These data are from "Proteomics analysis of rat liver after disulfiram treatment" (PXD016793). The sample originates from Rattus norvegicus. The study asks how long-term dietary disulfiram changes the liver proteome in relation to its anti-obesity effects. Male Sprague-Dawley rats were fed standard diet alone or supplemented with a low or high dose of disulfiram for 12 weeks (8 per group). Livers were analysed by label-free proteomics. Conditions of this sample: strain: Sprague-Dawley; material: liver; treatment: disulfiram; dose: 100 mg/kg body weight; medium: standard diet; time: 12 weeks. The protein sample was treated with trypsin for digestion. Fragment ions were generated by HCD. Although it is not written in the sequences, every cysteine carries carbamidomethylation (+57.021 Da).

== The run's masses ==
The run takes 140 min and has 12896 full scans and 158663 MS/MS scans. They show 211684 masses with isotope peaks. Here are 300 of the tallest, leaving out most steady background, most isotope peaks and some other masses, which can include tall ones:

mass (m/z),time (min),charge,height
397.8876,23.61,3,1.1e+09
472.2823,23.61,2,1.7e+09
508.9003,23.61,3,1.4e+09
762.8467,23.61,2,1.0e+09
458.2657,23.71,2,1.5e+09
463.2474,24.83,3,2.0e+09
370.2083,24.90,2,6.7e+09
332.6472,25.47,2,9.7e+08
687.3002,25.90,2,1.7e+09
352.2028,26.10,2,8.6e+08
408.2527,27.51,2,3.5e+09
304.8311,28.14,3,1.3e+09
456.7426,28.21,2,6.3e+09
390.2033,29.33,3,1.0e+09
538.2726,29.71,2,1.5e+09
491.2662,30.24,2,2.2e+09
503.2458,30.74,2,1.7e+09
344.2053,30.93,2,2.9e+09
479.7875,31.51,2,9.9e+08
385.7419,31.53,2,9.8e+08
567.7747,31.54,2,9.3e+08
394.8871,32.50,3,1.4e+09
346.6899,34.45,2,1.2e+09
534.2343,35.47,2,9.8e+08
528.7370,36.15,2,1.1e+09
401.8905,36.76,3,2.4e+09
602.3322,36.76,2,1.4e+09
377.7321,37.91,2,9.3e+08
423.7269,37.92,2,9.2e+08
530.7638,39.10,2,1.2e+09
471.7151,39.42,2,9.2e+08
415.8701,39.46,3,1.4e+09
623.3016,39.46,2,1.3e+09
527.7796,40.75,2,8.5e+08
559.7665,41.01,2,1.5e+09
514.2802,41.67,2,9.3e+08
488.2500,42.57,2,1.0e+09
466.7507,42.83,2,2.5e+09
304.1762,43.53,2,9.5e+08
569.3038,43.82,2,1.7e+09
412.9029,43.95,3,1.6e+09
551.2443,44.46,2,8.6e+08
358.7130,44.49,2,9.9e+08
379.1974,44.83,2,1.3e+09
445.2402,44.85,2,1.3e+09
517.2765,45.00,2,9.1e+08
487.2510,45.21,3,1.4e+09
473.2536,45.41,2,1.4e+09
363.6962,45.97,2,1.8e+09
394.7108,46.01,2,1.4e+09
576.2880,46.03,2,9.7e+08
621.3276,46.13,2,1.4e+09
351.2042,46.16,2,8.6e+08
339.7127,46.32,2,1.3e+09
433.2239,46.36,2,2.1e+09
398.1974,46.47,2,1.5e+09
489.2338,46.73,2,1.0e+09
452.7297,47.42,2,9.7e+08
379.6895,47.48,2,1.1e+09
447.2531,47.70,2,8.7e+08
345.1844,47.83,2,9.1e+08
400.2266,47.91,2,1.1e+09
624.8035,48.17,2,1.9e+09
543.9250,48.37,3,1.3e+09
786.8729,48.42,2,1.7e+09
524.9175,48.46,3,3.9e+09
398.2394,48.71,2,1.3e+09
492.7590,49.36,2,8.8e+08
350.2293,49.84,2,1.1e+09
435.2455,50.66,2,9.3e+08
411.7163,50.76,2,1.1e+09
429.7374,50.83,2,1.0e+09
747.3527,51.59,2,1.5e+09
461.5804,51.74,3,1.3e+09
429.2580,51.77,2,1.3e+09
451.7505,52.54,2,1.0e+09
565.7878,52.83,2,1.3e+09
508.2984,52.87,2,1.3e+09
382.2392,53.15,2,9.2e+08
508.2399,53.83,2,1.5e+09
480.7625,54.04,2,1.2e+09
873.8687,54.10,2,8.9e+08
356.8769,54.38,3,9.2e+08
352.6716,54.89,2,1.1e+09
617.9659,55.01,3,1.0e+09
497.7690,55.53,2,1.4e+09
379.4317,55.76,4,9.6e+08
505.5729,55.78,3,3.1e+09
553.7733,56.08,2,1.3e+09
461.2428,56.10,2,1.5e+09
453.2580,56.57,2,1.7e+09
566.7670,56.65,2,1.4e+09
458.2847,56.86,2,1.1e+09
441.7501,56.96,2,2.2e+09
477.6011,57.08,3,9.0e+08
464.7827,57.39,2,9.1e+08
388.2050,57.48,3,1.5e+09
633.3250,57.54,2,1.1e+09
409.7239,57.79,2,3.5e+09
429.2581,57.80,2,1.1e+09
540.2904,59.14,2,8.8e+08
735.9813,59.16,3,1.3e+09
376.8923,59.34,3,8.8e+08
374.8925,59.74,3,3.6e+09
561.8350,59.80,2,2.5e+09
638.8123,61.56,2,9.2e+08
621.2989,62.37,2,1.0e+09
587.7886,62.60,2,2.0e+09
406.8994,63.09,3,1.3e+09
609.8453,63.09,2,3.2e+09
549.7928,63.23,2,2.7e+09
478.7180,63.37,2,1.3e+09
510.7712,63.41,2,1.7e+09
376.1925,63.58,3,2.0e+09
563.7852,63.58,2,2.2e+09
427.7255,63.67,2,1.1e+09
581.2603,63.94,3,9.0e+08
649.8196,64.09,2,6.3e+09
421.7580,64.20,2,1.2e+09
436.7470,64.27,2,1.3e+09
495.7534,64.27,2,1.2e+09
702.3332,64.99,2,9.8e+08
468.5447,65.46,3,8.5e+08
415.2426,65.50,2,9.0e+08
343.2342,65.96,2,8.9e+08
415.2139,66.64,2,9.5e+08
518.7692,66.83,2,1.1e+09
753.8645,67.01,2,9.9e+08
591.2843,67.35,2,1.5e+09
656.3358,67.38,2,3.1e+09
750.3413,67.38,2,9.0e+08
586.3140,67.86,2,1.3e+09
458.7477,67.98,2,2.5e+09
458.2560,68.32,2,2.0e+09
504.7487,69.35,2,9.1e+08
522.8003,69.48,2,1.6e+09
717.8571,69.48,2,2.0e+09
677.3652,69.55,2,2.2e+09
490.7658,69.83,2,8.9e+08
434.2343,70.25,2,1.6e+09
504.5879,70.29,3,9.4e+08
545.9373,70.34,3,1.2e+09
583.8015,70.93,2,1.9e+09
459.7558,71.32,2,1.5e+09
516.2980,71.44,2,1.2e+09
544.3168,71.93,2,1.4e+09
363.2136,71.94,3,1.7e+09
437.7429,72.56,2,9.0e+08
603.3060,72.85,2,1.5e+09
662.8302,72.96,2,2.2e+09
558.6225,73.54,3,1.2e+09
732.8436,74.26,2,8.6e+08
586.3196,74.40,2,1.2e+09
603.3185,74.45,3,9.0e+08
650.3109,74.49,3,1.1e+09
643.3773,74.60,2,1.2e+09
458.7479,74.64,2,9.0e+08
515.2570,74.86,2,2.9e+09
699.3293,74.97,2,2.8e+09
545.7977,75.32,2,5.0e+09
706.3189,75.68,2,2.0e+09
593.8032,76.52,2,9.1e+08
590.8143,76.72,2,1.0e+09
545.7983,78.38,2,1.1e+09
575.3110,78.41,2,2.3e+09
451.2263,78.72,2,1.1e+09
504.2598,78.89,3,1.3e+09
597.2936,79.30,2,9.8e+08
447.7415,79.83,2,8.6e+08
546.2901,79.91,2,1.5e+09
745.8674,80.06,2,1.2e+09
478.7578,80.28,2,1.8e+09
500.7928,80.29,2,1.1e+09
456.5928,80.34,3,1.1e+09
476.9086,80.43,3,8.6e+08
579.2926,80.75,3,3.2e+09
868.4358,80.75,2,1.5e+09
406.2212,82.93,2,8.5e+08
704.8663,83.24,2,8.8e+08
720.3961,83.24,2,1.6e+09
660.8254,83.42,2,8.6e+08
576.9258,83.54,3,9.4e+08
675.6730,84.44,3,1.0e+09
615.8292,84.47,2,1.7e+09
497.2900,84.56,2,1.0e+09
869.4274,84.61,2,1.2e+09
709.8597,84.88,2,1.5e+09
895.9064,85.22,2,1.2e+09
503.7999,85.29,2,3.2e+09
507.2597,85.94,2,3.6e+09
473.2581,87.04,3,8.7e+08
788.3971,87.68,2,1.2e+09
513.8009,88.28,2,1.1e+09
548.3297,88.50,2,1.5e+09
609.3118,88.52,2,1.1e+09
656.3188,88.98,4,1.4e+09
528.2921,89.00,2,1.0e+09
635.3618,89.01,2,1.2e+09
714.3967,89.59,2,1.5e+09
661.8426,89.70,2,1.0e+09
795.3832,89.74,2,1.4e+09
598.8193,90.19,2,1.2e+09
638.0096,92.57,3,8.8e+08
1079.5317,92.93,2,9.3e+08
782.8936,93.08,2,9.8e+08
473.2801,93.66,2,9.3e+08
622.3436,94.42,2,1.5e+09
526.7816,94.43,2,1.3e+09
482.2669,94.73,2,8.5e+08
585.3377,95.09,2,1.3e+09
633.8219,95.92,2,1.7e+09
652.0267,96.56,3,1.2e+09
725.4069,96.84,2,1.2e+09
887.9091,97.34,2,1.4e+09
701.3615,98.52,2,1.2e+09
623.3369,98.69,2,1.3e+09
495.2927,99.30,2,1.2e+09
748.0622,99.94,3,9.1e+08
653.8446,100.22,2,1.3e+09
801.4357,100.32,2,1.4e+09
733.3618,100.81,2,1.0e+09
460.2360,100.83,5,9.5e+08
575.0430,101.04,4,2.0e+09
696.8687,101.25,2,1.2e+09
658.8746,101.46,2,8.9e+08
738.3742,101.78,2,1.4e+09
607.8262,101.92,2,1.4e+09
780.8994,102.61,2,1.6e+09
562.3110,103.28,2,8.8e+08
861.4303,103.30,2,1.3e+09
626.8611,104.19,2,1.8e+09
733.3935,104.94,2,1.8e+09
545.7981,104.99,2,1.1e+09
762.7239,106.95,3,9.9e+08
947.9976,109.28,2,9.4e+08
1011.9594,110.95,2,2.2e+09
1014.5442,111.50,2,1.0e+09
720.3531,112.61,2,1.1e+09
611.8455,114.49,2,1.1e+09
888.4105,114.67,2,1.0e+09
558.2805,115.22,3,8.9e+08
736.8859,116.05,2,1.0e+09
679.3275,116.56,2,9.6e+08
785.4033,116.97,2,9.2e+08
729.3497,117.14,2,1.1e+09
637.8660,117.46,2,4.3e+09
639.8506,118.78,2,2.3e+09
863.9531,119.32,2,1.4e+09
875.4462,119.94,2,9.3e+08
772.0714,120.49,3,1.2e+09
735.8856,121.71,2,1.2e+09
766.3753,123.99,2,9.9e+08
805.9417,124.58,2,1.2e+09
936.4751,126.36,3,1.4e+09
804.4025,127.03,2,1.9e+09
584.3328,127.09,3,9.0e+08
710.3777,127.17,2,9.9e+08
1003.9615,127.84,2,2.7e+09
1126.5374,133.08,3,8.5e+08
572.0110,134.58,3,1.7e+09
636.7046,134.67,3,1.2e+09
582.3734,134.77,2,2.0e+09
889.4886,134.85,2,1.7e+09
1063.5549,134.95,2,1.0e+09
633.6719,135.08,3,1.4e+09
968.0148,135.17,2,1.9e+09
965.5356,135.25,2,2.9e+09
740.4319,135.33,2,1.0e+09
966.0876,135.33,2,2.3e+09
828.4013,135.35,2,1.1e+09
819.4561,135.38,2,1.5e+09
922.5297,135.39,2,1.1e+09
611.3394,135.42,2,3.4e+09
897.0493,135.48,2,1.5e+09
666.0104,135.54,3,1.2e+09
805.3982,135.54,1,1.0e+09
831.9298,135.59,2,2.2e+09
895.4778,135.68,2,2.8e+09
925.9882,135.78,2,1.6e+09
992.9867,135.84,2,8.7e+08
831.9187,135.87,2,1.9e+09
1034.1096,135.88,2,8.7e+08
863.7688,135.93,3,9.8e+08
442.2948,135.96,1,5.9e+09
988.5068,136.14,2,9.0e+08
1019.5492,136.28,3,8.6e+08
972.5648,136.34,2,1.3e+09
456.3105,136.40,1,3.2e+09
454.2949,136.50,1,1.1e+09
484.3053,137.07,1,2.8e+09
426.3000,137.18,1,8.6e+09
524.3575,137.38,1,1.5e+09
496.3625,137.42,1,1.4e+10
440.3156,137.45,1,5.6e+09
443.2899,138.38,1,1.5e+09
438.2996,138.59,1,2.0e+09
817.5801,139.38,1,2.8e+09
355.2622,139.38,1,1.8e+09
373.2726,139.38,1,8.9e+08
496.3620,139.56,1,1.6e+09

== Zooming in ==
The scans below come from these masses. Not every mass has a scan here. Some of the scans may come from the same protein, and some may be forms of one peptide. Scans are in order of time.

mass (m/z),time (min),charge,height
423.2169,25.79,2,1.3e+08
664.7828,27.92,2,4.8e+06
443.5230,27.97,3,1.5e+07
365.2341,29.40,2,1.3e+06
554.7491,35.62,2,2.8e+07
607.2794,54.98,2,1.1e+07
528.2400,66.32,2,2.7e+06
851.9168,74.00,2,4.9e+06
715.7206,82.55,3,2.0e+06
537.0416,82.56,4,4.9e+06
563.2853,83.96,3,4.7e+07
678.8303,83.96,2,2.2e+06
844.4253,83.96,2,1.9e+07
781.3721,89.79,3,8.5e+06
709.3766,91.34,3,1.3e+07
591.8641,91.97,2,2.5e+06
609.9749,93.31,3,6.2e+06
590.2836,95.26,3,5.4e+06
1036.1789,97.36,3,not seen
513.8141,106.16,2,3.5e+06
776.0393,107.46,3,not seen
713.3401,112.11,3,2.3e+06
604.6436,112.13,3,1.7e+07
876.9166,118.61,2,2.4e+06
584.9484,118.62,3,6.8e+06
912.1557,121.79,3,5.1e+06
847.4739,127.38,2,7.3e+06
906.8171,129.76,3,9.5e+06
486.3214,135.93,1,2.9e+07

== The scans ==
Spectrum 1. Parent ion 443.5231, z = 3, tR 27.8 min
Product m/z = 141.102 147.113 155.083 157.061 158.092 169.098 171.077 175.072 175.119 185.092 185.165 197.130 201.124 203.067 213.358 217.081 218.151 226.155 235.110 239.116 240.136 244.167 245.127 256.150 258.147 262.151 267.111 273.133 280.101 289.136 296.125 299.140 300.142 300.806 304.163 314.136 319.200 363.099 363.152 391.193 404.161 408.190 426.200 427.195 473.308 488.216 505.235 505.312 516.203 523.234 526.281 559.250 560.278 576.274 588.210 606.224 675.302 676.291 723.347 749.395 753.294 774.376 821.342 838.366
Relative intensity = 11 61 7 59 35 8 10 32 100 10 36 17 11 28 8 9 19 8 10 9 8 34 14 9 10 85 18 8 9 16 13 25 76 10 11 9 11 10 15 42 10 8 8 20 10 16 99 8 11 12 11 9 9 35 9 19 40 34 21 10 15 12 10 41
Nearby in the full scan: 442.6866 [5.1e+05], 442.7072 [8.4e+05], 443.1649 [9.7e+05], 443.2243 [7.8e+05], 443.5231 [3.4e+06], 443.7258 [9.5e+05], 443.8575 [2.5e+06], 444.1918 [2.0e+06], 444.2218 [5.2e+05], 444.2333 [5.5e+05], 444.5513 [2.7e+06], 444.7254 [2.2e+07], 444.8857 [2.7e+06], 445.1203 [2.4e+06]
Matched peaks: 175.12 y1; 262.15 y2; 391.19 y3; 505.24 y4; 576.27 y5; 723.35 y6; 838.37 y7; 203.07 b2; 363.10 b3; 606.22 b5; 753.29 b6; 158.09 y1-NH3; 245.13 y2-NH3; 488.22 y4-NH3; 559.25 y5-NH3; 821.34 y7-NH3; 588.21 b5-H2O; 175.07 a2; 217.08 ES internal; 289.14 CK internal; 404.16 DCK internal
Matches: {"SDCKDFANESR": "99%"}
Protein: Heat shock protein 75 kDa, mitochondrial (Trap1, Q5XHZ0)

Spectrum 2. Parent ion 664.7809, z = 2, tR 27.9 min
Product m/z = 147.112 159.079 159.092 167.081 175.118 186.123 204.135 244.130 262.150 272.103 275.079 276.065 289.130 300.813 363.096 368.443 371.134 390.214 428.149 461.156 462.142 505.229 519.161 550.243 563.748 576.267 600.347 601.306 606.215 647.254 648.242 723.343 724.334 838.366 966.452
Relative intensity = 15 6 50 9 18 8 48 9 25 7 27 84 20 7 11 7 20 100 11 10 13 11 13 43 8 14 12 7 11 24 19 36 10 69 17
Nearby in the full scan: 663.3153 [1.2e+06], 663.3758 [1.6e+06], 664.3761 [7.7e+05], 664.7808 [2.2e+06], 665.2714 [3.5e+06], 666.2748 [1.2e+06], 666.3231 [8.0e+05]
The same neutral mass as scan 1, in a different charge state and at about the same time. Recurring here: scan 1's b3, b5, y1, y2, y4, y5, y6 and y7.
Matched peaks: 175.12 y1; 262.15 y2; 505.23 y4; 576.27 y5; 723.34 y6; 838.37 y7; 966.45 y8; 563.75 y9++; 363.10 b3; 606.22 b5
Matches: {"SDCKDFANESR": "99%"}
Protein: Heat shock protein 75 kDa, mitochondrial (Trap1, Q5XHZ0)

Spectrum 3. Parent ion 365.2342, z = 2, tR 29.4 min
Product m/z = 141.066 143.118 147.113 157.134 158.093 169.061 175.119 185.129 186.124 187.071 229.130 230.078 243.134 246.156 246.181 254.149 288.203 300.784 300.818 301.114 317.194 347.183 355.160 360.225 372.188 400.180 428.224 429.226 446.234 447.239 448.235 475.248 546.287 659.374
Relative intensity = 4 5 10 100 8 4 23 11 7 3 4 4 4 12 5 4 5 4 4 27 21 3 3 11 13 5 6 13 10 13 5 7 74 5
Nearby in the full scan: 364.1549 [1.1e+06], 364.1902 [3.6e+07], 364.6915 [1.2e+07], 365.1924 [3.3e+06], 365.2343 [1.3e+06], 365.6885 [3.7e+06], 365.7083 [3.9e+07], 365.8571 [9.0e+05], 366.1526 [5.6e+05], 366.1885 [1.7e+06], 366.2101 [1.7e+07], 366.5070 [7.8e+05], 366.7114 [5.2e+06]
Matched peaks: nothing assigned
Matches: no peptide assigned

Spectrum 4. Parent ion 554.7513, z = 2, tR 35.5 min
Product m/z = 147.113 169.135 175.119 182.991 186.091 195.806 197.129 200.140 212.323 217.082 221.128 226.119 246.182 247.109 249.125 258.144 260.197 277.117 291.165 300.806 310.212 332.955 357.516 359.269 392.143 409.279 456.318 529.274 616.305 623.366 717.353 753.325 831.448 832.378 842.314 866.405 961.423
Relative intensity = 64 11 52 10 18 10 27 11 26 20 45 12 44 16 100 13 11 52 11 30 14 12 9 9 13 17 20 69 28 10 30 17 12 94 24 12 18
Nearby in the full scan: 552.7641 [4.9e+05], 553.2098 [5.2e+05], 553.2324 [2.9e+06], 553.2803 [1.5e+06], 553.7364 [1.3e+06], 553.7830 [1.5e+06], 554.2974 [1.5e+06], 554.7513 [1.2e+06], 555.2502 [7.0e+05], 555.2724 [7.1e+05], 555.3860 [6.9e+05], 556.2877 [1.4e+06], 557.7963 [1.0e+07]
Matched peaks: 175.12 y1; 529.27 y5; 616.31 y6; 717.35 y7; 832.38 y8; 961.42 y9; 277.12 b2; 392.14 b3; 249.13 a2; 217.08 DT internal; 226.12 PAG internal
Matches: {"FEDTSPAGER": "99%"}
Protein: Heat shock protein 75 kDa, mitochondrial (Trap1, Q5XHZ0)

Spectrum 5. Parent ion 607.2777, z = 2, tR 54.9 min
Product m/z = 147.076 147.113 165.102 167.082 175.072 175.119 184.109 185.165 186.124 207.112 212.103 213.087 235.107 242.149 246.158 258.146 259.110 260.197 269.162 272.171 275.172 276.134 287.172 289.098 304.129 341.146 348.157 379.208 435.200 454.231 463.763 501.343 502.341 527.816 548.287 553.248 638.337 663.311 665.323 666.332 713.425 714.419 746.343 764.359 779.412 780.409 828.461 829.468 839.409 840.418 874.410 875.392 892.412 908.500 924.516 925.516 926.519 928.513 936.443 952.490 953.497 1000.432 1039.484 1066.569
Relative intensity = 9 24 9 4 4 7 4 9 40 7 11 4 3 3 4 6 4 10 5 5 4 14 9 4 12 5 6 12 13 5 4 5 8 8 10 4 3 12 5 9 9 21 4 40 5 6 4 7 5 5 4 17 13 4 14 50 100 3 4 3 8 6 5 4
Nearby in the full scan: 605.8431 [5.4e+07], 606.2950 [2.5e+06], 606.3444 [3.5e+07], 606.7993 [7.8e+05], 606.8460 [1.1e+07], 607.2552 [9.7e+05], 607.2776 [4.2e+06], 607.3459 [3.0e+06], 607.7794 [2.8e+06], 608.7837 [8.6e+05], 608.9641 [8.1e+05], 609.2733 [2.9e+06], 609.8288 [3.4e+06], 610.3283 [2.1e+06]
Matched peaks: 147.11 y1; 275.17 y2; 435.20 y3; 548.29 y4; 663.31 y5; 764.36 y6; 892.41 y7; 1039.48 y8; 175.07 b2; 258.15 y2-NH3; 746.34 y6-H2O; 874.41 y7-H2O; 875.39 y7-NH3; 304.13 b3-H2O; 147.08 a2
Matches: {"SSFQTDLCQK": "99%"}
Protein: Solute carrier organic anion transporter family member 2A1 (Slco2a1, Q00910)

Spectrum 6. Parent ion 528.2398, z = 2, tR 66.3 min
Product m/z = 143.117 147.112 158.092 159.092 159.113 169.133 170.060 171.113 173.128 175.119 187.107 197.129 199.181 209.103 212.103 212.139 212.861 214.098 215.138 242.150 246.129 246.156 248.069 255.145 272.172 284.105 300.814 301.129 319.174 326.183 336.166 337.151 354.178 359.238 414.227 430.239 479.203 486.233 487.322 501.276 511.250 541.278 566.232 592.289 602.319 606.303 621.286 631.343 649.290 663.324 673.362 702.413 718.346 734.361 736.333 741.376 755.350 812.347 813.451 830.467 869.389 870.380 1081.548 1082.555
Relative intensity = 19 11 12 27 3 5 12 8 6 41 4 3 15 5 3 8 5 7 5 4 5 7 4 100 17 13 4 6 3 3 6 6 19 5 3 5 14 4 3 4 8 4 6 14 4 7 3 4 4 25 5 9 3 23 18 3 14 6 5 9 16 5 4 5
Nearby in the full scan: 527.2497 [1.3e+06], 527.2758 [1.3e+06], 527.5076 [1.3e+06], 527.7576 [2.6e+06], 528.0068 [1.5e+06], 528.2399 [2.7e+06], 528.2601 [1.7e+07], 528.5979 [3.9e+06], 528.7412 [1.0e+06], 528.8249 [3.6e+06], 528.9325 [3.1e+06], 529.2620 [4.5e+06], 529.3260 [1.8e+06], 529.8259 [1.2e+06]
Matched peaks: 175.12 y1; 319.17 y3; 479.20 y4; 592.29 y5; 755.35 y6; 869.39 y7; 301.13 b2; 158.09 y1-NH3; 284.11 b2-NH3; 159.09 Imm-W
Matches: {"WNYLCSGR": "99%"}
Protein: Solute carrier organic anion transporter family member 2A1 (Slco2a1, Q00910)
Likely interfering peptide: AHNQDLGLAGSCLAR, 3+, precursor 528.26. Ions: 209.10 b2; 246.16 y2; 359.24 y3; 566.23 b5; 606.30 y5; 663.32 y6; 734.36 y7; 736.33 b7

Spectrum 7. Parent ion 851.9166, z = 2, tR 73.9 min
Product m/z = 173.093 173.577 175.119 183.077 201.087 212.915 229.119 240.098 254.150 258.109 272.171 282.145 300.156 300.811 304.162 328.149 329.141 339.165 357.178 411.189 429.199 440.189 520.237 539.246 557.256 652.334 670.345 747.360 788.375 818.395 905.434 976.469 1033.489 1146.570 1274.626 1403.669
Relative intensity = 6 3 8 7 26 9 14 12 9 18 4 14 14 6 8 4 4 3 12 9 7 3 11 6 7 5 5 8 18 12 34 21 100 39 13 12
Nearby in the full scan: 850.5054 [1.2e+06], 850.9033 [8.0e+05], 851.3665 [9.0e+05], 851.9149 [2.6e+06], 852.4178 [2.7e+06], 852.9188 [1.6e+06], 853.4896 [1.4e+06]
Matched peaks: 175.12 y1; 304.16 y2; 520.24 y4; 747.36 y6; 818.40 y7; 905.43 y8; 976.47 y9; 1033.49 y10; 1146.57 y11; 1274.63 y12; 1403.67 y13; 201.09 b2; 300.16 b3; 429.20 b4; 557.26 b5; 670.35 b6; 183.08 b2-H2O; 282.15 b3-H2O; 411.19 b4-H2O; 539.25 b5-H2O; 652.33 b6-H2O; 173.09 a2; 229.12 VE internal; 240.10 EQ-H2O internal; 258.11 EQ internal; 339.17 VEQ-H2O internal; 357.18 VEQ internal
Matches: {"EAVEQLGASANLSEER": "99%"}
Protein: COMM domain-containing protein 5 (Commd5, Q9ERR2)

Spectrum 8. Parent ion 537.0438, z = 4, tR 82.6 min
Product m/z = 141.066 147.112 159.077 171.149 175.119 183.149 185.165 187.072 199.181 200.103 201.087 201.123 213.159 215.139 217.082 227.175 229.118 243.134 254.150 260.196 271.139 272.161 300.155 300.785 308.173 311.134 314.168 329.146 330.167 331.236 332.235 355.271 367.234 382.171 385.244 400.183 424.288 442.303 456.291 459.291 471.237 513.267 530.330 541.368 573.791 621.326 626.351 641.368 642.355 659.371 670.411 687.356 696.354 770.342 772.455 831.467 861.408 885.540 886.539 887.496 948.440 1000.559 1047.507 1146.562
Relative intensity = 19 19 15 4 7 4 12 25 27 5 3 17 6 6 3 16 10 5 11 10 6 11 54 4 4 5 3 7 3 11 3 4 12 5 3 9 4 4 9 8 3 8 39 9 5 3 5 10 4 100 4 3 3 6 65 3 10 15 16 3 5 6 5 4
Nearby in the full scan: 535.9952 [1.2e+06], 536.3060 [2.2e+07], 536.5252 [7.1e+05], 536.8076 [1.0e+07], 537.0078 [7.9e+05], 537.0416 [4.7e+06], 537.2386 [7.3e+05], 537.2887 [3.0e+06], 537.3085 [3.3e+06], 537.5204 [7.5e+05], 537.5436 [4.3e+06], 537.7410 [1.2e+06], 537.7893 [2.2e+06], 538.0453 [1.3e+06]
Matched peaks: 147.11 y1; 696.35 y5; 948.44 y7; 1047.51 y8; 573.79 y9++; 355.27 b3; 442.30 b4; 541.37 b5; 670.41 b6; 621.33 y10-H2O++; 424.29 b4-H2O
Matches: {"KLISVETDIVVDHYKEEK": "90%"}
Protein: Heat shock protein 75 kDa, mitochondrial (Trap1, Q5XHZ0)

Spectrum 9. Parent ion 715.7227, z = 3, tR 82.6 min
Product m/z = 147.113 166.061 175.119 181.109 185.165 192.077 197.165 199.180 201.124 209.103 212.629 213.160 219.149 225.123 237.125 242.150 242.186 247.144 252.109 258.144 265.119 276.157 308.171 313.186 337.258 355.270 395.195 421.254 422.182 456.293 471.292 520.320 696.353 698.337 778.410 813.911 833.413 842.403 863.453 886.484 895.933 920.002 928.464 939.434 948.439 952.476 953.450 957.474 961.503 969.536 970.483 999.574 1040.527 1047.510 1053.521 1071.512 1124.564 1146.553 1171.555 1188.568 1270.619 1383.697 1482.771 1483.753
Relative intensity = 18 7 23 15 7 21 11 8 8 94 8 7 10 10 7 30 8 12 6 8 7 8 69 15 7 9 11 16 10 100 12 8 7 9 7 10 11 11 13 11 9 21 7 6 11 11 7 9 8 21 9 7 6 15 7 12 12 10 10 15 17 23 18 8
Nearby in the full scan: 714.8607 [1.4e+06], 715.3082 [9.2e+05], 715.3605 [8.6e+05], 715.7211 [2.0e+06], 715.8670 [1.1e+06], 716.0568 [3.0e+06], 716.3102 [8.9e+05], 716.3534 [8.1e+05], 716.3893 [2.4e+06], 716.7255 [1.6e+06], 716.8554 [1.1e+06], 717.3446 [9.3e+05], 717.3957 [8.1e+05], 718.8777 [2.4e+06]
Same neutral mass as scan 8, in a different charge state and at about the same time. The peaks in common include that scan's b3, y1, y5, y7 and y8.
Matched peaks: 147.11 y1; 276.16 y2; 696.35 y5; 833.41 y6; 948.44 y7; 1047.51 y8; 895.93 y15++; 952.48 y16++; 242.19 b2; 355.27 b3; 886.48 b8; 999.57 b9; 258.14 y2-H2O; 337.26 b3-H2O
Matches: {"KLISVETDIVVDHYKEEK": "90%"}
Protein: Heat shock protein 75 kDa, mitochondrial (Trap1, Q5XHZ0)

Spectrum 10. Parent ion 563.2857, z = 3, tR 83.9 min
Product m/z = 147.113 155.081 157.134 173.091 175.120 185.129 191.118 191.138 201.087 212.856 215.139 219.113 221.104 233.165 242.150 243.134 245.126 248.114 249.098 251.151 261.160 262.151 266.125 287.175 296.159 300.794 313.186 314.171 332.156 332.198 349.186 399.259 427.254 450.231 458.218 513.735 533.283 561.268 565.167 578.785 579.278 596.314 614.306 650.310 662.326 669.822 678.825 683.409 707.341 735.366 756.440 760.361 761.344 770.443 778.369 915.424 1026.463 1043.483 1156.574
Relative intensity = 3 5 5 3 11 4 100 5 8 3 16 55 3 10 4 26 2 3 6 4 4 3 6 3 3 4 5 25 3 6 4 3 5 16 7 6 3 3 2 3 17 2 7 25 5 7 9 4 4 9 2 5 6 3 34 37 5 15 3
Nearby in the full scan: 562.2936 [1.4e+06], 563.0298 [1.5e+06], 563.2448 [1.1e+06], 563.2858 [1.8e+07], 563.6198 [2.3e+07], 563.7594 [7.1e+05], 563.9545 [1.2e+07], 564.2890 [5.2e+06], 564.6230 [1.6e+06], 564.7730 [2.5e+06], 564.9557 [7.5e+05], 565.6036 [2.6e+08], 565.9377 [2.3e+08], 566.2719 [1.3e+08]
Matched peaks: 175.12 y1; 262.15 y2; 349.19 y3; 450.23 y4; 579.28 y5; 650.31 y6; 778.37 y7; 915.42 y8; 458.22 y8++; 1043.48 y9; 1156.57 y10; 578.79 y10++; 614.31 y11++; 678.83 y12++; 735.37 y13++; 219.11 b2; 332.20 b3; 245.13 y2-NH3; 332.16 y3-NH3; 561.27 y5-H2O; 760.36 y7-H2O; 761.34 y7-NH3; 1026.46 y9-NH3; 513.74 y9-NH3++; 669.82 y12-H2O++; 191.12 a2; 157.13 AL-CO internal; 173.09 EA-CO internal; 185.13 AL internal; 201.09 EA internal; 215.14 LE-CO internal; 233.17 FL-CO internal; 242.15 LQ internal; 243.13 LE internal; 261.16 FL internal; 266.13 QH internal; 296.16 LEA-H2O internal; 313.19 ALQ internal; 314.17 LEA internal; 427.25 LEAL internal
Matches: {"AFLEALQHQAETSSR": "99%"}
Protein: Heat shock protein 75 kDa, mitochondrial (Trap1, Q5XHZ0)

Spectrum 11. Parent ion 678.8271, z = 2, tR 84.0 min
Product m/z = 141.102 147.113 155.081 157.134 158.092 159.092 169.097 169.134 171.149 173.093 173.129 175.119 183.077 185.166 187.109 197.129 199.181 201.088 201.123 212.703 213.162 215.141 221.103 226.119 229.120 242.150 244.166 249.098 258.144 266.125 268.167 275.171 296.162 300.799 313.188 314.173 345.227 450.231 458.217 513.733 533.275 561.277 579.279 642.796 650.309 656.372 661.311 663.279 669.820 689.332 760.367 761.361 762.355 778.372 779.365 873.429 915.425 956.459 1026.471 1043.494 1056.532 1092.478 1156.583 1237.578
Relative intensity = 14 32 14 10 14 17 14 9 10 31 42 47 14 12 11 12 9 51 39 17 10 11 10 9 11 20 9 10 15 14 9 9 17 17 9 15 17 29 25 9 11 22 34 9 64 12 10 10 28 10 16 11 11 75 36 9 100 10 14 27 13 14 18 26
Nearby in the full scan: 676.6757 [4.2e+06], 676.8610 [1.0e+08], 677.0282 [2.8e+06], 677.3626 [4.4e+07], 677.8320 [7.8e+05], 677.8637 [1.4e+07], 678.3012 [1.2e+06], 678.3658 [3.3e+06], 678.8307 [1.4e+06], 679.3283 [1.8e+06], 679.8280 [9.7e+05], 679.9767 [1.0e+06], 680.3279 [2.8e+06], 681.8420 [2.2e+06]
Compared with scan 10, the neutral mass is about 331.20 Da lighter. The two peak together, so the shorter may have broken off the longer in the ion source. Recurring here: that scan's y1, y4, y6, y8, y8++, y9 and y10.
Matched peaks: 175.12 y1; 450.23 y4; 650.31 y6; 915.43 y8; 458.22 y8++; 1043.49 y9; 1156.58 y10; 201.09 b2; 314.17 b3; 579.28 b5; 778.37 b7; 158.09 y1-NH3; 1026.47 y9-NH3; 513.73 y9-NH3++; 183.08 b2-H2O; 296.16 b3-H2O; 561.28 b5-H2O; 689.33 b6-H2O; 760.37 b7-H2O; 761.36 b7-NH3; 173.09 a2; 669.82 prec-H2O++; 242.15 LQ internal; 266.13 QH internal; 313.19 ALQ internal
Matches: {"EALQHQAETSSR": "99%"}
Protein: Heat shock protein 75 kDa, mitochondrial (Trap1, Q5XHZ0)

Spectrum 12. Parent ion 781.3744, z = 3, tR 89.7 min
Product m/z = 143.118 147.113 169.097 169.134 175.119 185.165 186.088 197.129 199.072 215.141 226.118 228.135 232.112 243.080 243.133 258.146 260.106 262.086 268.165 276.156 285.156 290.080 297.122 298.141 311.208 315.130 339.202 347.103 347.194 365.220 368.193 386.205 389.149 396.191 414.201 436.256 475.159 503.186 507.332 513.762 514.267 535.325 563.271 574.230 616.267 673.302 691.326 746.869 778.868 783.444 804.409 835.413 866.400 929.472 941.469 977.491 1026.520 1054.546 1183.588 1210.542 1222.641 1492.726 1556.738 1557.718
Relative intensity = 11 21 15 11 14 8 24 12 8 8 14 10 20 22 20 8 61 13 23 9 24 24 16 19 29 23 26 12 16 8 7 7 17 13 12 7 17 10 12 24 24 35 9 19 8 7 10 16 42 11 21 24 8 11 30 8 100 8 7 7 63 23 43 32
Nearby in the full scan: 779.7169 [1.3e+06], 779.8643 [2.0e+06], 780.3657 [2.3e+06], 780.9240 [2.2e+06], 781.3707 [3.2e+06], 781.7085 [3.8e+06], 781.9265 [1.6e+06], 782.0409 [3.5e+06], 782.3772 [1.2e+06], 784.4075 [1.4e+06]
Matched peaks: 147.11 y1; 276.16 y2; 347.19 y3; 563.27 y5; 691.33 y6; 804.41 y7; 941.47 y8; 1054.55 y9; 1183.59 y10; 1556.74 y13; 778.87 y13++; 835.41 y14++; 977.49 y17++; 260.11 b2; 389.15 b3; 574.23 b5; 673.30 b6; 258.15 y2-H2O; 1492.73 y13-CH4SO; 746.87 y13-CH4SO++; 866.40 b8-NH3; 232.11 a2; 285.16 GQV internal; 297.12 EGQ-H2O internal; 315.13 EGQ internal; 347.10 CEG internal; 414.20 EGQV internal; 475.16 CEGQ internal; 616.27 PEM[Oxidation]EI internal
Matches: {"VCEGQVLPEM[Oxidation]EIHLQTDAEK": "99%"}
Protein: Heat shock protein 75 kDa, mitochondrial (Trap1, Q5XHZ0)

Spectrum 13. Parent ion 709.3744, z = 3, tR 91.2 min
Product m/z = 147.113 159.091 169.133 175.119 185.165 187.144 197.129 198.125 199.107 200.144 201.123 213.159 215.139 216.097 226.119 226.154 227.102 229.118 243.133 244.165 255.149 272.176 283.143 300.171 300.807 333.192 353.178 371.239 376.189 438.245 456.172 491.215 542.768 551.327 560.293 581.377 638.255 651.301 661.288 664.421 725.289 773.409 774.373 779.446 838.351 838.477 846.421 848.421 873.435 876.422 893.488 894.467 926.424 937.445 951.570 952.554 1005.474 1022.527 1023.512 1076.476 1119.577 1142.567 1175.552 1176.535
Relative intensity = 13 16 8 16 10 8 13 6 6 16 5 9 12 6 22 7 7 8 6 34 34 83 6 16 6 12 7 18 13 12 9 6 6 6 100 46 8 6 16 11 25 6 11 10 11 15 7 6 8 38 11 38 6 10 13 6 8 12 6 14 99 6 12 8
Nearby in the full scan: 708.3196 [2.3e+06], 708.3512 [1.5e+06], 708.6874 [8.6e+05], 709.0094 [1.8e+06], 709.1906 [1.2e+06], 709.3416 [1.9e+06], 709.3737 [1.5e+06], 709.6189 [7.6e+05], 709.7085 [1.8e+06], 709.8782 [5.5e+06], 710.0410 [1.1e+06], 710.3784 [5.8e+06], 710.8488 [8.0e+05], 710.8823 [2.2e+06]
Matched peaks: 175.12 y1; 371.24 y3; 581.38 y5; 838.48 y7; 951.57 y8; 1076.48 b10; 1175.55 b11
Matches: {"EETKEESTAAVLEQPIPVR": "90%"}
Protein: Exosome complex component 10 (Exosc10, D4A1X2)

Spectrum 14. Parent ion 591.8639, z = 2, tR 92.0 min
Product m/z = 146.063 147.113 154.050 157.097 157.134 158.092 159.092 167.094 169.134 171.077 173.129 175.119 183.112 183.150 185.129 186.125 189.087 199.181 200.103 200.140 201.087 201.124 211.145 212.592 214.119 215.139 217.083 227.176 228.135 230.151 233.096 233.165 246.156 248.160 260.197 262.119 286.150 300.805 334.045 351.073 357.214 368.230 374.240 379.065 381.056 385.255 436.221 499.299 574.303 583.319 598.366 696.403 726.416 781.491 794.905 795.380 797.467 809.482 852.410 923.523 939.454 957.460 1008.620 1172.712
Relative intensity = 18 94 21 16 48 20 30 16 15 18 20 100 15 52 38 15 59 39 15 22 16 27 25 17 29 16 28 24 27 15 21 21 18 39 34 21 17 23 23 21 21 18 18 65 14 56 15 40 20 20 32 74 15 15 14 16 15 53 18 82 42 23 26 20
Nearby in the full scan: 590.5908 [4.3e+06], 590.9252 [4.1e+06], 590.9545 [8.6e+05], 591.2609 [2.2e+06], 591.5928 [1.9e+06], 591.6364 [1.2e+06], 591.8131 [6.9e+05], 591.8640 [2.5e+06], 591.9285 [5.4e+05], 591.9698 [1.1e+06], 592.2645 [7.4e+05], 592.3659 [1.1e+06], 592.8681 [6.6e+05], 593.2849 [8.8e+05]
Matched peaks: 147.11 y1; 260.20 y2; 374.24 y3; 286.15 b2; 583.32 b5; 696.40 b6; 809.48 b7; 923.52 b8; 357.21 y3-NH3; 781.49 a7
Matches: {"REPLSLINLK": "99%"}
Protein: Serine/threonine-protein phosphatase PGAM5, mitochondrial (Pgam5, Q562B5)

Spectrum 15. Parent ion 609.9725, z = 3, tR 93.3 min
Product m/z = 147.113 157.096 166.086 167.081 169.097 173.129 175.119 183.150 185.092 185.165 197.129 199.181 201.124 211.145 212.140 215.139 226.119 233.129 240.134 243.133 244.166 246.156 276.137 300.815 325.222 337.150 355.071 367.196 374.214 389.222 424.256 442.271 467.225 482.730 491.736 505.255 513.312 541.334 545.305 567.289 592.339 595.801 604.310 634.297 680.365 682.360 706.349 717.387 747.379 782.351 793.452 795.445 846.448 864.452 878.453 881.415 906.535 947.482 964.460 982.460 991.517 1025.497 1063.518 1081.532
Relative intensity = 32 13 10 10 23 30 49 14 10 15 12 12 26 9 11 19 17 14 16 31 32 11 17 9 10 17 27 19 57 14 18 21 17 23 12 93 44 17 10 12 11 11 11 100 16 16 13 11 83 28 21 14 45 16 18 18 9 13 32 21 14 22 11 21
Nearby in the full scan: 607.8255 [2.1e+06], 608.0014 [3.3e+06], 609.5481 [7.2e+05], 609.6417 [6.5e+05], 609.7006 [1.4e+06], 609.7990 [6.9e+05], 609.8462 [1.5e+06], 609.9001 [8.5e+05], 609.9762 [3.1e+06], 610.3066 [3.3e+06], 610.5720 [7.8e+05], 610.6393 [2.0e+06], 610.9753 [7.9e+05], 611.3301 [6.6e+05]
Matched peaks: 175.12 y1; 246.16 y2; 374.21 y4; 505.26 y5; 634.30 y6; 747.38 y7; 846.45 y8; 467.23 b4; 782.35 b7; 881.42 b8; 982.46 b9; 491.74 b9++; 1081.53 b10; 964.46 b9-H2O; 482.73 b9-H2O++; 1063.52 b10-H2O; 201.12 a2; 169.10 PA internal; 215.14 LE-CO internal; 243.13 LE internal
Matches: {"LDTHPAM[Oxidation]VTVLEMGAAR": "99%"}
Protein: Heat shock protein 75 kDa, mitochondrial (Trap1, Q5XHZ0)
Likely interfering peptide: M[Oxidation]KLPYTDAVLHEIQR, 3+, precursor 610.66. Ions: 276.14 b2; 389.22 b3; 545.31 y4; 682.36 y5; 795.45 y6

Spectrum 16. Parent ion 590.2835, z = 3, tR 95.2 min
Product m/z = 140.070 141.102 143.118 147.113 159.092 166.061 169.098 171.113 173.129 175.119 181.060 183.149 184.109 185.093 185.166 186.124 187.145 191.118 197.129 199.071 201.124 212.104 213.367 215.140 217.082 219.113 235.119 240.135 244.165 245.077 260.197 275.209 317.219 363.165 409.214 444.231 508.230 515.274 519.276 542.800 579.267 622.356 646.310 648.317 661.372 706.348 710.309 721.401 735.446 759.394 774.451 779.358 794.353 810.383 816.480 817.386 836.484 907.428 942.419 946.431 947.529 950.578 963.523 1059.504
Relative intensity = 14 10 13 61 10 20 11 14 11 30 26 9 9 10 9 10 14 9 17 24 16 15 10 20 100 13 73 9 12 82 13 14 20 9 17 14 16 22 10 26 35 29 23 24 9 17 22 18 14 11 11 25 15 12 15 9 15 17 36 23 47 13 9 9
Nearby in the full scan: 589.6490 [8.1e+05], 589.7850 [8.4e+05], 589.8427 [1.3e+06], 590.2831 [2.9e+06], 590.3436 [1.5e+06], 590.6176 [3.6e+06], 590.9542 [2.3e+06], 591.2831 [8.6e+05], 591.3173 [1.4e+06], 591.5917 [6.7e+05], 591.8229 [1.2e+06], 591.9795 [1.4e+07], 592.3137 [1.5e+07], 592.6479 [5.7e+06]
Matched peaks: 175.12 y1; 508.23 y3; 579.27 y4; 710.31 y5; 201.12 b2; 817.39 b7; 946.43 b8; 1059.50 b9; 444.23 y3-CH4SO; 646.31 y5-CH4SO; 759.39 y6-CH4SO; 173.13 a2; 159.09 Imm-W
Matches: {"LSEKETEELMAWM[Oxidation]R": "90%"}
Protein: Heat shock protein 75 kDa, mitochondrial (Trap1, Q5XHZ0)

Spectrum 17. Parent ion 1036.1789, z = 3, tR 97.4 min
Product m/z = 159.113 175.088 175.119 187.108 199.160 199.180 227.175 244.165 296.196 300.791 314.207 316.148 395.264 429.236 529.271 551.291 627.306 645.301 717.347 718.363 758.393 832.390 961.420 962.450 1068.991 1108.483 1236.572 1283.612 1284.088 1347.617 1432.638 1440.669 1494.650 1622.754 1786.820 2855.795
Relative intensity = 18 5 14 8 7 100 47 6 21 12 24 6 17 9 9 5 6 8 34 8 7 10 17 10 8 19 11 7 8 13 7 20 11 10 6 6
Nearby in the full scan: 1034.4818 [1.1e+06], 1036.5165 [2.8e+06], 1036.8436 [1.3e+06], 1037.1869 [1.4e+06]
Against scan 4, this peptide measures about 1998.03 Da heavier. Shared peaks include scan 4's y1, y5, y7, y8 and y9.
Matched peaks: 175.12 y1; 529.27 y5; 717.35 y7; 832.39 y8; 961.42 y9; 1108.48 y10; 1236.57 y11; 1494.65 y13; 1622.75 y14; 1068.99 y18++; 1347.62 y23++; 1440.67 y25++; 227.18 b2; 314.21 b3; 758.39 b7; 296.20 b3-H2O; 395.26 b4-H2O; 199.18 a2; 159.11 SV-CO internal; 187.11 SV internal; 316.15 SVE internal
Matches: {"LISVETDIVVDHYKEEKFEDTSPAGER": "99%"}
Protein: Heat shock protein 75 kDa, mitochondrial (Trap1, Q5XHZ0)

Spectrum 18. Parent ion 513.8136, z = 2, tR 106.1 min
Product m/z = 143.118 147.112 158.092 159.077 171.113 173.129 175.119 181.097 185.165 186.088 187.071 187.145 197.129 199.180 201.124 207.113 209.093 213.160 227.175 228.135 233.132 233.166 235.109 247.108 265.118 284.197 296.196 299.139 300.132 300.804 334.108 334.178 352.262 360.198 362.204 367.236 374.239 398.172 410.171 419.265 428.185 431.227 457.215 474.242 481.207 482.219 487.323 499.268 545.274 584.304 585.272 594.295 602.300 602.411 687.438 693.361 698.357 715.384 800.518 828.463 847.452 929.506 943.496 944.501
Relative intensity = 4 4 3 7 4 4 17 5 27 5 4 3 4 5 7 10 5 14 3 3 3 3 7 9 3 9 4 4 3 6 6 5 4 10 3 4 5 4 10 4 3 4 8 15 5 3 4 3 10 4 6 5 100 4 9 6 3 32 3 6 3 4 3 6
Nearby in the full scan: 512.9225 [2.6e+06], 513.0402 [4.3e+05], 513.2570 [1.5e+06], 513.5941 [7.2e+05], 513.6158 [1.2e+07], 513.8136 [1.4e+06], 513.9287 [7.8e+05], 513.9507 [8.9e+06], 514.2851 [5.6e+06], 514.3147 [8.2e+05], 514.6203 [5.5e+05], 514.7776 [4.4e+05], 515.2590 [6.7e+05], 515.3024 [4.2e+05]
Matched peaks: 147.11 y1; 374.24 y3; 487.32 y4; 687.44 y6; 800.52 y7; 209.09 b2-H2O
Matches: {"EPLSLINLK": "90%"}
Protein: Serine/threonine-protein phosphatase PGAM5, mitochondrial (Pgam5, Q562B5)
Likely interfering peptide: LVAYYTLIGANGQR, 3+, precursor 513.62. Ions: 175.12 y1; 213.16 b2; 284.20 b3; 360.20 y3; 474.24 y4; 545.27 y5; 602.30 y6; 715.38 y7; 828.46 y8

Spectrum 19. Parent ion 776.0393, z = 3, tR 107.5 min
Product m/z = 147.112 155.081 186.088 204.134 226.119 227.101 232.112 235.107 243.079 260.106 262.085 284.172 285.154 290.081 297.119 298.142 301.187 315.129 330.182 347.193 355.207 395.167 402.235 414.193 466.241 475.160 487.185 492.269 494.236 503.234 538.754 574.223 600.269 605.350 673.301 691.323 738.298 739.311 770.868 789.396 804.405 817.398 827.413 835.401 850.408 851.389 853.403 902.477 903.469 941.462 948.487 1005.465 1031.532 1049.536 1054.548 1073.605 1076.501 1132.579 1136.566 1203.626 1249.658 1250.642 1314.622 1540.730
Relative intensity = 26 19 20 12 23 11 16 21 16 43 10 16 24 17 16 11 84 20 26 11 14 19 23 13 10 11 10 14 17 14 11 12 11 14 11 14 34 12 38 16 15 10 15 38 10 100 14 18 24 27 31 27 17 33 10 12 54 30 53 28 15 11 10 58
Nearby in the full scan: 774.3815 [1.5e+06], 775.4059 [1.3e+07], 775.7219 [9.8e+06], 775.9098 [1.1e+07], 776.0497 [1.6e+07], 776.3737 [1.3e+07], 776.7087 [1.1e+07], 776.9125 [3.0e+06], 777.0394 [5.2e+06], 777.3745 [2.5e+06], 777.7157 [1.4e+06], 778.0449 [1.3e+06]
Relative to scan 12, the neutral mass is about 16.01 Da lighter. The peaks in common include scan 12's b5, b6, y1, y3, y6, y7, y8 and y9. Moved by the same mass, divided by the ion's charge: scan 12's y13 to 1540.73, y13++ to 770.87, y14++ to 827.41.
Matched peaks: 147.11 y1; 347.19 y3; 691.32 y6; 804.41 y7; 941.46 y8; 1054.55 y9; 1314.62 y11; 1540.73 y13; 770.87 y13++; 827.41 y14++; 260.11 b2; 574.22 b5; 673.30 b6; 232.11 a2; 285.15 GQV internal; 297.12 EGQ-H2O internal; 315.13 EGQ internal; 475.16 CEGQ internal; 487.19 PEME internal; 600.27 PEMEI internal
Matches: {"VCEGQVLPEMEIHLQTDAEK": "99%"}
Protein: Heat shock protein 75 kDa, mitochondrial (Trap1, Q5XHZ0)

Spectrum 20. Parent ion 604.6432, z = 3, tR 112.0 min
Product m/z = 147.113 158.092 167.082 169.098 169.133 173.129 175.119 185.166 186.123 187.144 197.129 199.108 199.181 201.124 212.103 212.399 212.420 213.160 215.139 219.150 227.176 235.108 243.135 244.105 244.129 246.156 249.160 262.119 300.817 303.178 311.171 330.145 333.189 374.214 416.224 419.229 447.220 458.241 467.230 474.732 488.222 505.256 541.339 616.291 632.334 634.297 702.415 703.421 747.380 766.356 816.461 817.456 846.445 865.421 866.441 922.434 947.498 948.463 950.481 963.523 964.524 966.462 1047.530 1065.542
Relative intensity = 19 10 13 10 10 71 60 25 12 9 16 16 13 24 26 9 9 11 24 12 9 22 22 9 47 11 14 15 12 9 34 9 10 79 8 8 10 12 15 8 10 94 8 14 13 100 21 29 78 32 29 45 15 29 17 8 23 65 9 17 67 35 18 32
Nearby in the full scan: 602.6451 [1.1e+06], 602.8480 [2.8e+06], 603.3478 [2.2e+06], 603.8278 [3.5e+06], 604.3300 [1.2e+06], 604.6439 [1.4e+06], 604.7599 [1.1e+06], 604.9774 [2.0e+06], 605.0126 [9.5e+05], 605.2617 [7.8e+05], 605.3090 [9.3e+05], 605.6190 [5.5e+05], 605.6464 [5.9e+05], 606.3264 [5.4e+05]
Against scan 15, the neutral mass is about 15.99 Da lighter. The peaks in common include that scan's y1, y2, y4, y5, y6, y7 and y8. Shifted by that mass: that scan's b7 to 766.36, b8 to 865.42, b9 to 966.46, b10 to 1065.54.
Matched peaks: 175.12 y1; 246.16 y2; 374.21 y4; 505.26 y5; 634.30 y6; 747.38 y7; 846.45 y8; 947.50 y9; 766.36 b7; 865.42 b8; 966.46 b9; 1065.54 b10; 158.09 y1-NH3; 488.22 y5-NH3; 616.29 y6-H2O; 948.46 b9-H2O; 474.73 b9-H2O++; 1047.53 b10-H2O; 201.12 a2; 169.10 PA internal; 185.17 VL-CO internal; 213.16 VL internal; 215.14 LE-CO internal; 243.14 LE internal
Matches: {"LDTHPAMVTVLEMGAAR": "99%"}
Protein: Heat shock protein 75 kDa, mitochondrial (Trap1, Q5XHZ0)
Likely interfering peptide: SGVFNVSELVR, 2+, precursor 603.83. Ions: 244.13 b3; 702.42 y6; 816.46 y7; 963.52 y8

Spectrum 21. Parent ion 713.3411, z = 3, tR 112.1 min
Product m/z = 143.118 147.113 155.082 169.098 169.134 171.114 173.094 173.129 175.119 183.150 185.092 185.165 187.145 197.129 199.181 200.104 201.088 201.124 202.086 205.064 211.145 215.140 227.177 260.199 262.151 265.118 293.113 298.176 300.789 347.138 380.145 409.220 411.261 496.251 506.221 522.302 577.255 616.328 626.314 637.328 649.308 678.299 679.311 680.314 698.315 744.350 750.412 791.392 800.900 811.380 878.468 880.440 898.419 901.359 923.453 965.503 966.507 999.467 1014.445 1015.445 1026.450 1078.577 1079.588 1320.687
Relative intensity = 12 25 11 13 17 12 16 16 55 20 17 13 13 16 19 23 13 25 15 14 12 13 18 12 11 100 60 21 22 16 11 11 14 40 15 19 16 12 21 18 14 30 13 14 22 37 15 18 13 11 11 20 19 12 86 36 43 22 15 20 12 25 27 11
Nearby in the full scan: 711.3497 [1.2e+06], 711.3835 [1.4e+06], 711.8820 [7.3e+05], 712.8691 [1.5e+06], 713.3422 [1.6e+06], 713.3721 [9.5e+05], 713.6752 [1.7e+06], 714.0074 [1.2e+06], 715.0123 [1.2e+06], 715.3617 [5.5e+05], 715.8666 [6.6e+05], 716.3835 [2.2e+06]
Matched peaks: nothing assigned
Matches: not identified

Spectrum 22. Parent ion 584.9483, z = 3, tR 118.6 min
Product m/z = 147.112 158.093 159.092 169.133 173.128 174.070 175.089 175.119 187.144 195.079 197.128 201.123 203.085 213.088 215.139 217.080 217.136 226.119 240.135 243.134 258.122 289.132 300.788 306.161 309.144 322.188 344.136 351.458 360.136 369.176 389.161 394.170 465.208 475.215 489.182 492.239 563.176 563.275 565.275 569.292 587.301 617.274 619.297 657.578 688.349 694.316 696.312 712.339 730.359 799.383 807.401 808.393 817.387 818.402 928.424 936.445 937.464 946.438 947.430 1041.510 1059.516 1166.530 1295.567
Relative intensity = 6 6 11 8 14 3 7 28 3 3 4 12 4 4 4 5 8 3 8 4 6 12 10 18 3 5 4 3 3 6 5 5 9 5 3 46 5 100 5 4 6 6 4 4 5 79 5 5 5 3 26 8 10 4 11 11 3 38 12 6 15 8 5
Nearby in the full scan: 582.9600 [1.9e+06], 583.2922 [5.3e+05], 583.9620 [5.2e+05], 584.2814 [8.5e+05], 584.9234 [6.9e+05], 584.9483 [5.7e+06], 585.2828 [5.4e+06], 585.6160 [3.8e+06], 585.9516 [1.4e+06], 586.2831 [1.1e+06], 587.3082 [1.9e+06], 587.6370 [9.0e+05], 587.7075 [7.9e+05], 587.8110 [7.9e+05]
Against scan 16, the neutral mass is about 16.01 Da lighter. Recurring here: scan 16's b2, b7, b8, b9 and y1. Shifted by that mass: scan 16's y4 to 563.28, y5 to 694.32.
Matched peaks: 175.12 y1; 306.16 y2; 492.24 y3; 563.28 y4; 694.32 y5; 807.40 y6; 936.45 y7; 1166.53 y9; 1295.57 y10; 712.34 y11++; 201.12 b2; 587.30 b5; 688.35 b6; 817.39 b7; 946.44 b8; 1059.52 b9; 158.09 y1-NH3; 289.13 y2-NH3; 475.22 y3-NH3; 569.29 b5-H2O; 799.38 b7-H2O; 928.42 b8-H2O; 465.21 b8-NH3++; 1041.51 b9-H2O; 173.13 a2; 175.09 MA-CO internal; 203.09 MA internal; 215.14 EL-CO internal; 217.08 SE internal; 243.13 EL internal; 258.12 AW internal; 389.16 MAW internal; 489.18 ETEE internal; 159.09 Imm-W
Matches: {"LSEKETEELMAWMR": "99%"}
Protein: Heat shock protein 75 kDa, mitochondrial (Trap1, Q5XHZ0)

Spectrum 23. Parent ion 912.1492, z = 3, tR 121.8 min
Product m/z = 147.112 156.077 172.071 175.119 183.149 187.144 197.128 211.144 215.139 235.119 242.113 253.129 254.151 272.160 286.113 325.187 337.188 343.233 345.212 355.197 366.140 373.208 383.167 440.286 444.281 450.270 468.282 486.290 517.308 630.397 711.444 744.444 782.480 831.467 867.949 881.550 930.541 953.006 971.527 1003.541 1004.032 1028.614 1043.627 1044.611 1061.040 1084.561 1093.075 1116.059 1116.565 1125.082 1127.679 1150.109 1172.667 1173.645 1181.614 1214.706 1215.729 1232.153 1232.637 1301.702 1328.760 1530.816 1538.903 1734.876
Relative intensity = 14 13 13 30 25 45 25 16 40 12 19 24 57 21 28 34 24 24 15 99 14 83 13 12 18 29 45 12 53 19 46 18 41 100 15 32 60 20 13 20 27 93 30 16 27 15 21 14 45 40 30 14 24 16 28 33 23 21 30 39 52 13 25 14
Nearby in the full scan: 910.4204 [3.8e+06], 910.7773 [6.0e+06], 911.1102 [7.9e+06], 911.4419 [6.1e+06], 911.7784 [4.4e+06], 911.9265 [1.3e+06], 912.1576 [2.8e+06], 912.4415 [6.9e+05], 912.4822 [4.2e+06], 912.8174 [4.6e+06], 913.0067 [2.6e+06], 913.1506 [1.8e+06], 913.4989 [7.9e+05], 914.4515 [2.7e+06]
Matched peaks: 175.12 y1; 517.31 y5; 630.40 y6; 744.44 y7; 831.47 y8; 930.54 y9; 1043.63 y10; 1172.67 y11; 1301.70 y12; 1734.88 y16; 867.95 y16++; 953.01 y18++; 1003.54 y19++; 1061.04 y20++; 1125.08 y21++; 1181.61 y22++; 1232.15 y23++; 272.16 b3; 373.21 b4; 486.29 b5; 971.53 y19-CH4SO++; 1093.08 y21-CH4SO++; 1116.06 y21-H2O++; 1116.57 y21-NH3++; 254.15 b3-H2O; 355.20 b4-H2O; 468.28 b5-H2O; 345.21 a4; 187.14 TI-CO internal; 197.13 TI-H2O internal; 215.14 TI internal
Matches: {"GTITIQDTGIGM[Oxidation]TKEELVSNLGTIAR": "99%"}
Protein: Heat shock protein 75 kDa, mitochondrial (Trap1, Q5XHZ0)

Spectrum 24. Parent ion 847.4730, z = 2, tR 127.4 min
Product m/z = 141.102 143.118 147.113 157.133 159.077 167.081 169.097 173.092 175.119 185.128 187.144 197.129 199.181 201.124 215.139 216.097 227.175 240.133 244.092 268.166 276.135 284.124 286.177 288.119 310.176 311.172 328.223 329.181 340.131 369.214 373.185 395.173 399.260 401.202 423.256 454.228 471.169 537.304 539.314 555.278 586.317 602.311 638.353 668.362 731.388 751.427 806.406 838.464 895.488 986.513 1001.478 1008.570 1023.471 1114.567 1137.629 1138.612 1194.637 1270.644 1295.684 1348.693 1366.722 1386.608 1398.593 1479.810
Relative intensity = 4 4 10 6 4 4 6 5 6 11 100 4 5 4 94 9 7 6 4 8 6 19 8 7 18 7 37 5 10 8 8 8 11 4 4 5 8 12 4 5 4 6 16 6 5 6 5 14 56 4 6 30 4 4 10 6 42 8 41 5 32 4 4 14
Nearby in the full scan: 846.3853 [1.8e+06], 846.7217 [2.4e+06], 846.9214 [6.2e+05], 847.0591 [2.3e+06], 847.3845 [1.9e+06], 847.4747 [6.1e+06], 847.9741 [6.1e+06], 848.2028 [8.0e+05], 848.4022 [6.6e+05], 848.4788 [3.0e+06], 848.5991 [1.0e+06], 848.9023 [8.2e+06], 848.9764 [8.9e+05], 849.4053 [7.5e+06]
Matched peaks: 147.11 y1; 310.18 y2; 423.26 y3; 537.30 y4; 638.35 y5; 751.43 y6; 838.46 y7; 895.49 y8; 1008.57 y9; 1194.64 y11; 1295.68 y12; 1366.72 y13; 1479.81 y14; 215.14 b2; 328.22 b3; 399.26 b4; 197.13 b2-H2O; 539.31 b6-H2O; 668.36 b7-H2O; 187.14 a2; 157.13 LA-CO internal; 159.08 TG internal; 173.09 AT internal; 185.13 LA internal; 199.18 IL-CO internal; 201.12 SL internal; 216.10 TN internal; 227.18 IL internal; 268.17 LAT-H2O internal; 286.18 LAT internal; 288.12 TGE internal; 311.17 LTN-H2O internal; 329.18 LTN internal; 401.20 TGEL internal
Matches: {"TILATGELGSLTNIYK": "99%"}
Protein: deoxyribose-phosphate aldolase (Dera, F1M1H0)

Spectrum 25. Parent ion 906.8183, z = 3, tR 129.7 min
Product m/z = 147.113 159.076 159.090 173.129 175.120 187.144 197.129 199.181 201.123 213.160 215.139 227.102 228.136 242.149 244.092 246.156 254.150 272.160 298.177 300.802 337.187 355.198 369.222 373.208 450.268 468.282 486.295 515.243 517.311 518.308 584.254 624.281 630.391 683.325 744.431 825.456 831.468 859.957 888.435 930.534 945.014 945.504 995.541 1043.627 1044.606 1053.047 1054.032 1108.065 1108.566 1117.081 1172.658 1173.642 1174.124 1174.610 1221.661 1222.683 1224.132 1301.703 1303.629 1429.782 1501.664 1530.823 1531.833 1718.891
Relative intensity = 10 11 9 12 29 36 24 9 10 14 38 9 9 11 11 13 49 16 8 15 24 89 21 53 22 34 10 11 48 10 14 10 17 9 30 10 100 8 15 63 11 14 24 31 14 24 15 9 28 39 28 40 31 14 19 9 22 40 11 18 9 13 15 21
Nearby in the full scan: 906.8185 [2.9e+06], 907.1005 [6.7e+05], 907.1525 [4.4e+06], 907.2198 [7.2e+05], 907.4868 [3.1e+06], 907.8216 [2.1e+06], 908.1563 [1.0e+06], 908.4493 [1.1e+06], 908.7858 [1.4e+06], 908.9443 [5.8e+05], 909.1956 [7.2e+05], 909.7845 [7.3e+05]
Relative to scan 23, this peptide measures about 15.99 Da lighter. Shared peaks include that scan's y5, y6, y7, y8, y9, y10, y11 and y12. Shifted by that mass, divided by the ion's charge: scan 23's y16 to 1718.89, y16++ to 859.96, y18++ to 945.01, y19++ to 995.54, y20++ to 1053.05.
Matched peaks: 175.12 y1; 246.16 y2; 517.31 y5; 630.39 y6; 744.43 y7; 831.47 y8; 930.53 y9; 1043.63 y10; 1172.66 y11; 1301.70 y12; 1429.78 y13; 1530.82 y14; 1718.89 y16; 859.96 y16++; 945.01 y18++; 995.54 y19++; 1053.05 y20++; 1117.08 y21++; 1173.64 y22++; 1224.13 y23++; 159.08 b2; 272.16 b3; 373.21 b4; 486.30 b5; 1108.07 y21-H2O++; 1108.57 y21-NH3++; 254.15 b3-H2O; 355.20 b4-H2O; 468.28 b5-H2O; 187.14 TI-CO internal; 197.13 TI-H2O internal; 213.16 LV internal; 215.14 TI internal; 228.14 NL internal; 242.15 IQ internal; 244.09 QD internal; 1531.83 y14 M+1
Matches: {"GTITIQDTGIGMTKEELVSNLGTIAR": "99%"}
Protein: Heat shock protein 75 kDa, mitochondrial (Trap1, Q5XHZ0)

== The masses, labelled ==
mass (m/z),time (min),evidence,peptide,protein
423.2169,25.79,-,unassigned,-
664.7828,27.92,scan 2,SDCKDFANESR,Trap1
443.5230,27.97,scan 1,SDCKDFANESR,Trap1
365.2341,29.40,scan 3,unassigned,-
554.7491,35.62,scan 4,FEDTSPAGER,Trap1
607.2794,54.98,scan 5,SSFQTDLCQK,Slco2a1
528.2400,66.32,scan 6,WNYLCSGR,Slco2a1
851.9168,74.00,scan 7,EAVEQLGASANLSEER,Commd5
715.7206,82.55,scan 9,KLISVETDIVVDHYKEEK,Trap1
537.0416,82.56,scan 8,KLISVETDIVVDHYKEEK,Trap1
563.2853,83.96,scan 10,AFLEALQHQAETSSR,Trap1
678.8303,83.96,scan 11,EALQHQAETSSR,Trap1
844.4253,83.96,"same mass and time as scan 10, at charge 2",AFLEALQHQAETSSR,Trap1
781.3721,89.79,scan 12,VCEGQVLPEM[Oxidation]EIHLQTDAEK,Trap1
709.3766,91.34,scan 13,EETKEESTAAVLEQPIPVR,Exosc10
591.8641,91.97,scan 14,REPLSLINLK,Pgam5
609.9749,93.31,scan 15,LDTHPAM[Oxidation]VTVLEMGAAR,Trap1
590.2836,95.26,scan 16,LSEKETEELMAWM[Oxidation]R,Trap1
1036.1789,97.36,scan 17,LISVETDIVVDHYKEEKFEDTSPAGER,Trap1
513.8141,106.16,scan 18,EPLSLINLK,Pgam5
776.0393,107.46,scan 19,VCEGQVLPEMEIHLQTDAEK,Trap1
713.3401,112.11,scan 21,unassigned,-
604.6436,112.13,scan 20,LDTHPAMVTVLEMGAAR,Trap1
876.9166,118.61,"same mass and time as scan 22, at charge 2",LSEKETEELMAWMR,Trap1
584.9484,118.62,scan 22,LSEKETEELMAWMR,Trap1
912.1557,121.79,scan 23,GTITIQDTGIGM[Oxidation]TKEELVSNLGTIAR,Trap1
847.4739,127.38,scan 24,TILATGELGSLTNIYK,Dera
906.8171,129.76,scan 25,GTITIQDTGIGMTKEELVSNLGTIAR,Trap1
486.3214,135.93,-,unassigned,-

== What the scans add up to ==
- Scans 1, 2, 4, 8, 9, 10, 11, 12, 15, 16, 17, 19, 20, 22, 23 and 25: 10 peptides of Heat shock protein 75 kDa, mitochondrial (Trap1, Q5XHZ0). These scans cover residues 134-179, 184-198, 261-271, 548-589 and 605-621 of its 706 residues.
- Scans 5 and 6: 2 peptides of Solute carrier organic anion transporter family member 2A1 (Slco2a1, Q00910). These scans cover residues 136-145 and 583-590 of its 644 residues.
- Scans 14 and 18: 2 peptides of Serine/threonine-protein phosphatase PGAM5, mitochondrial (Pgam5, Q562B5). These scans cover residues 64-73 of its 288 residues.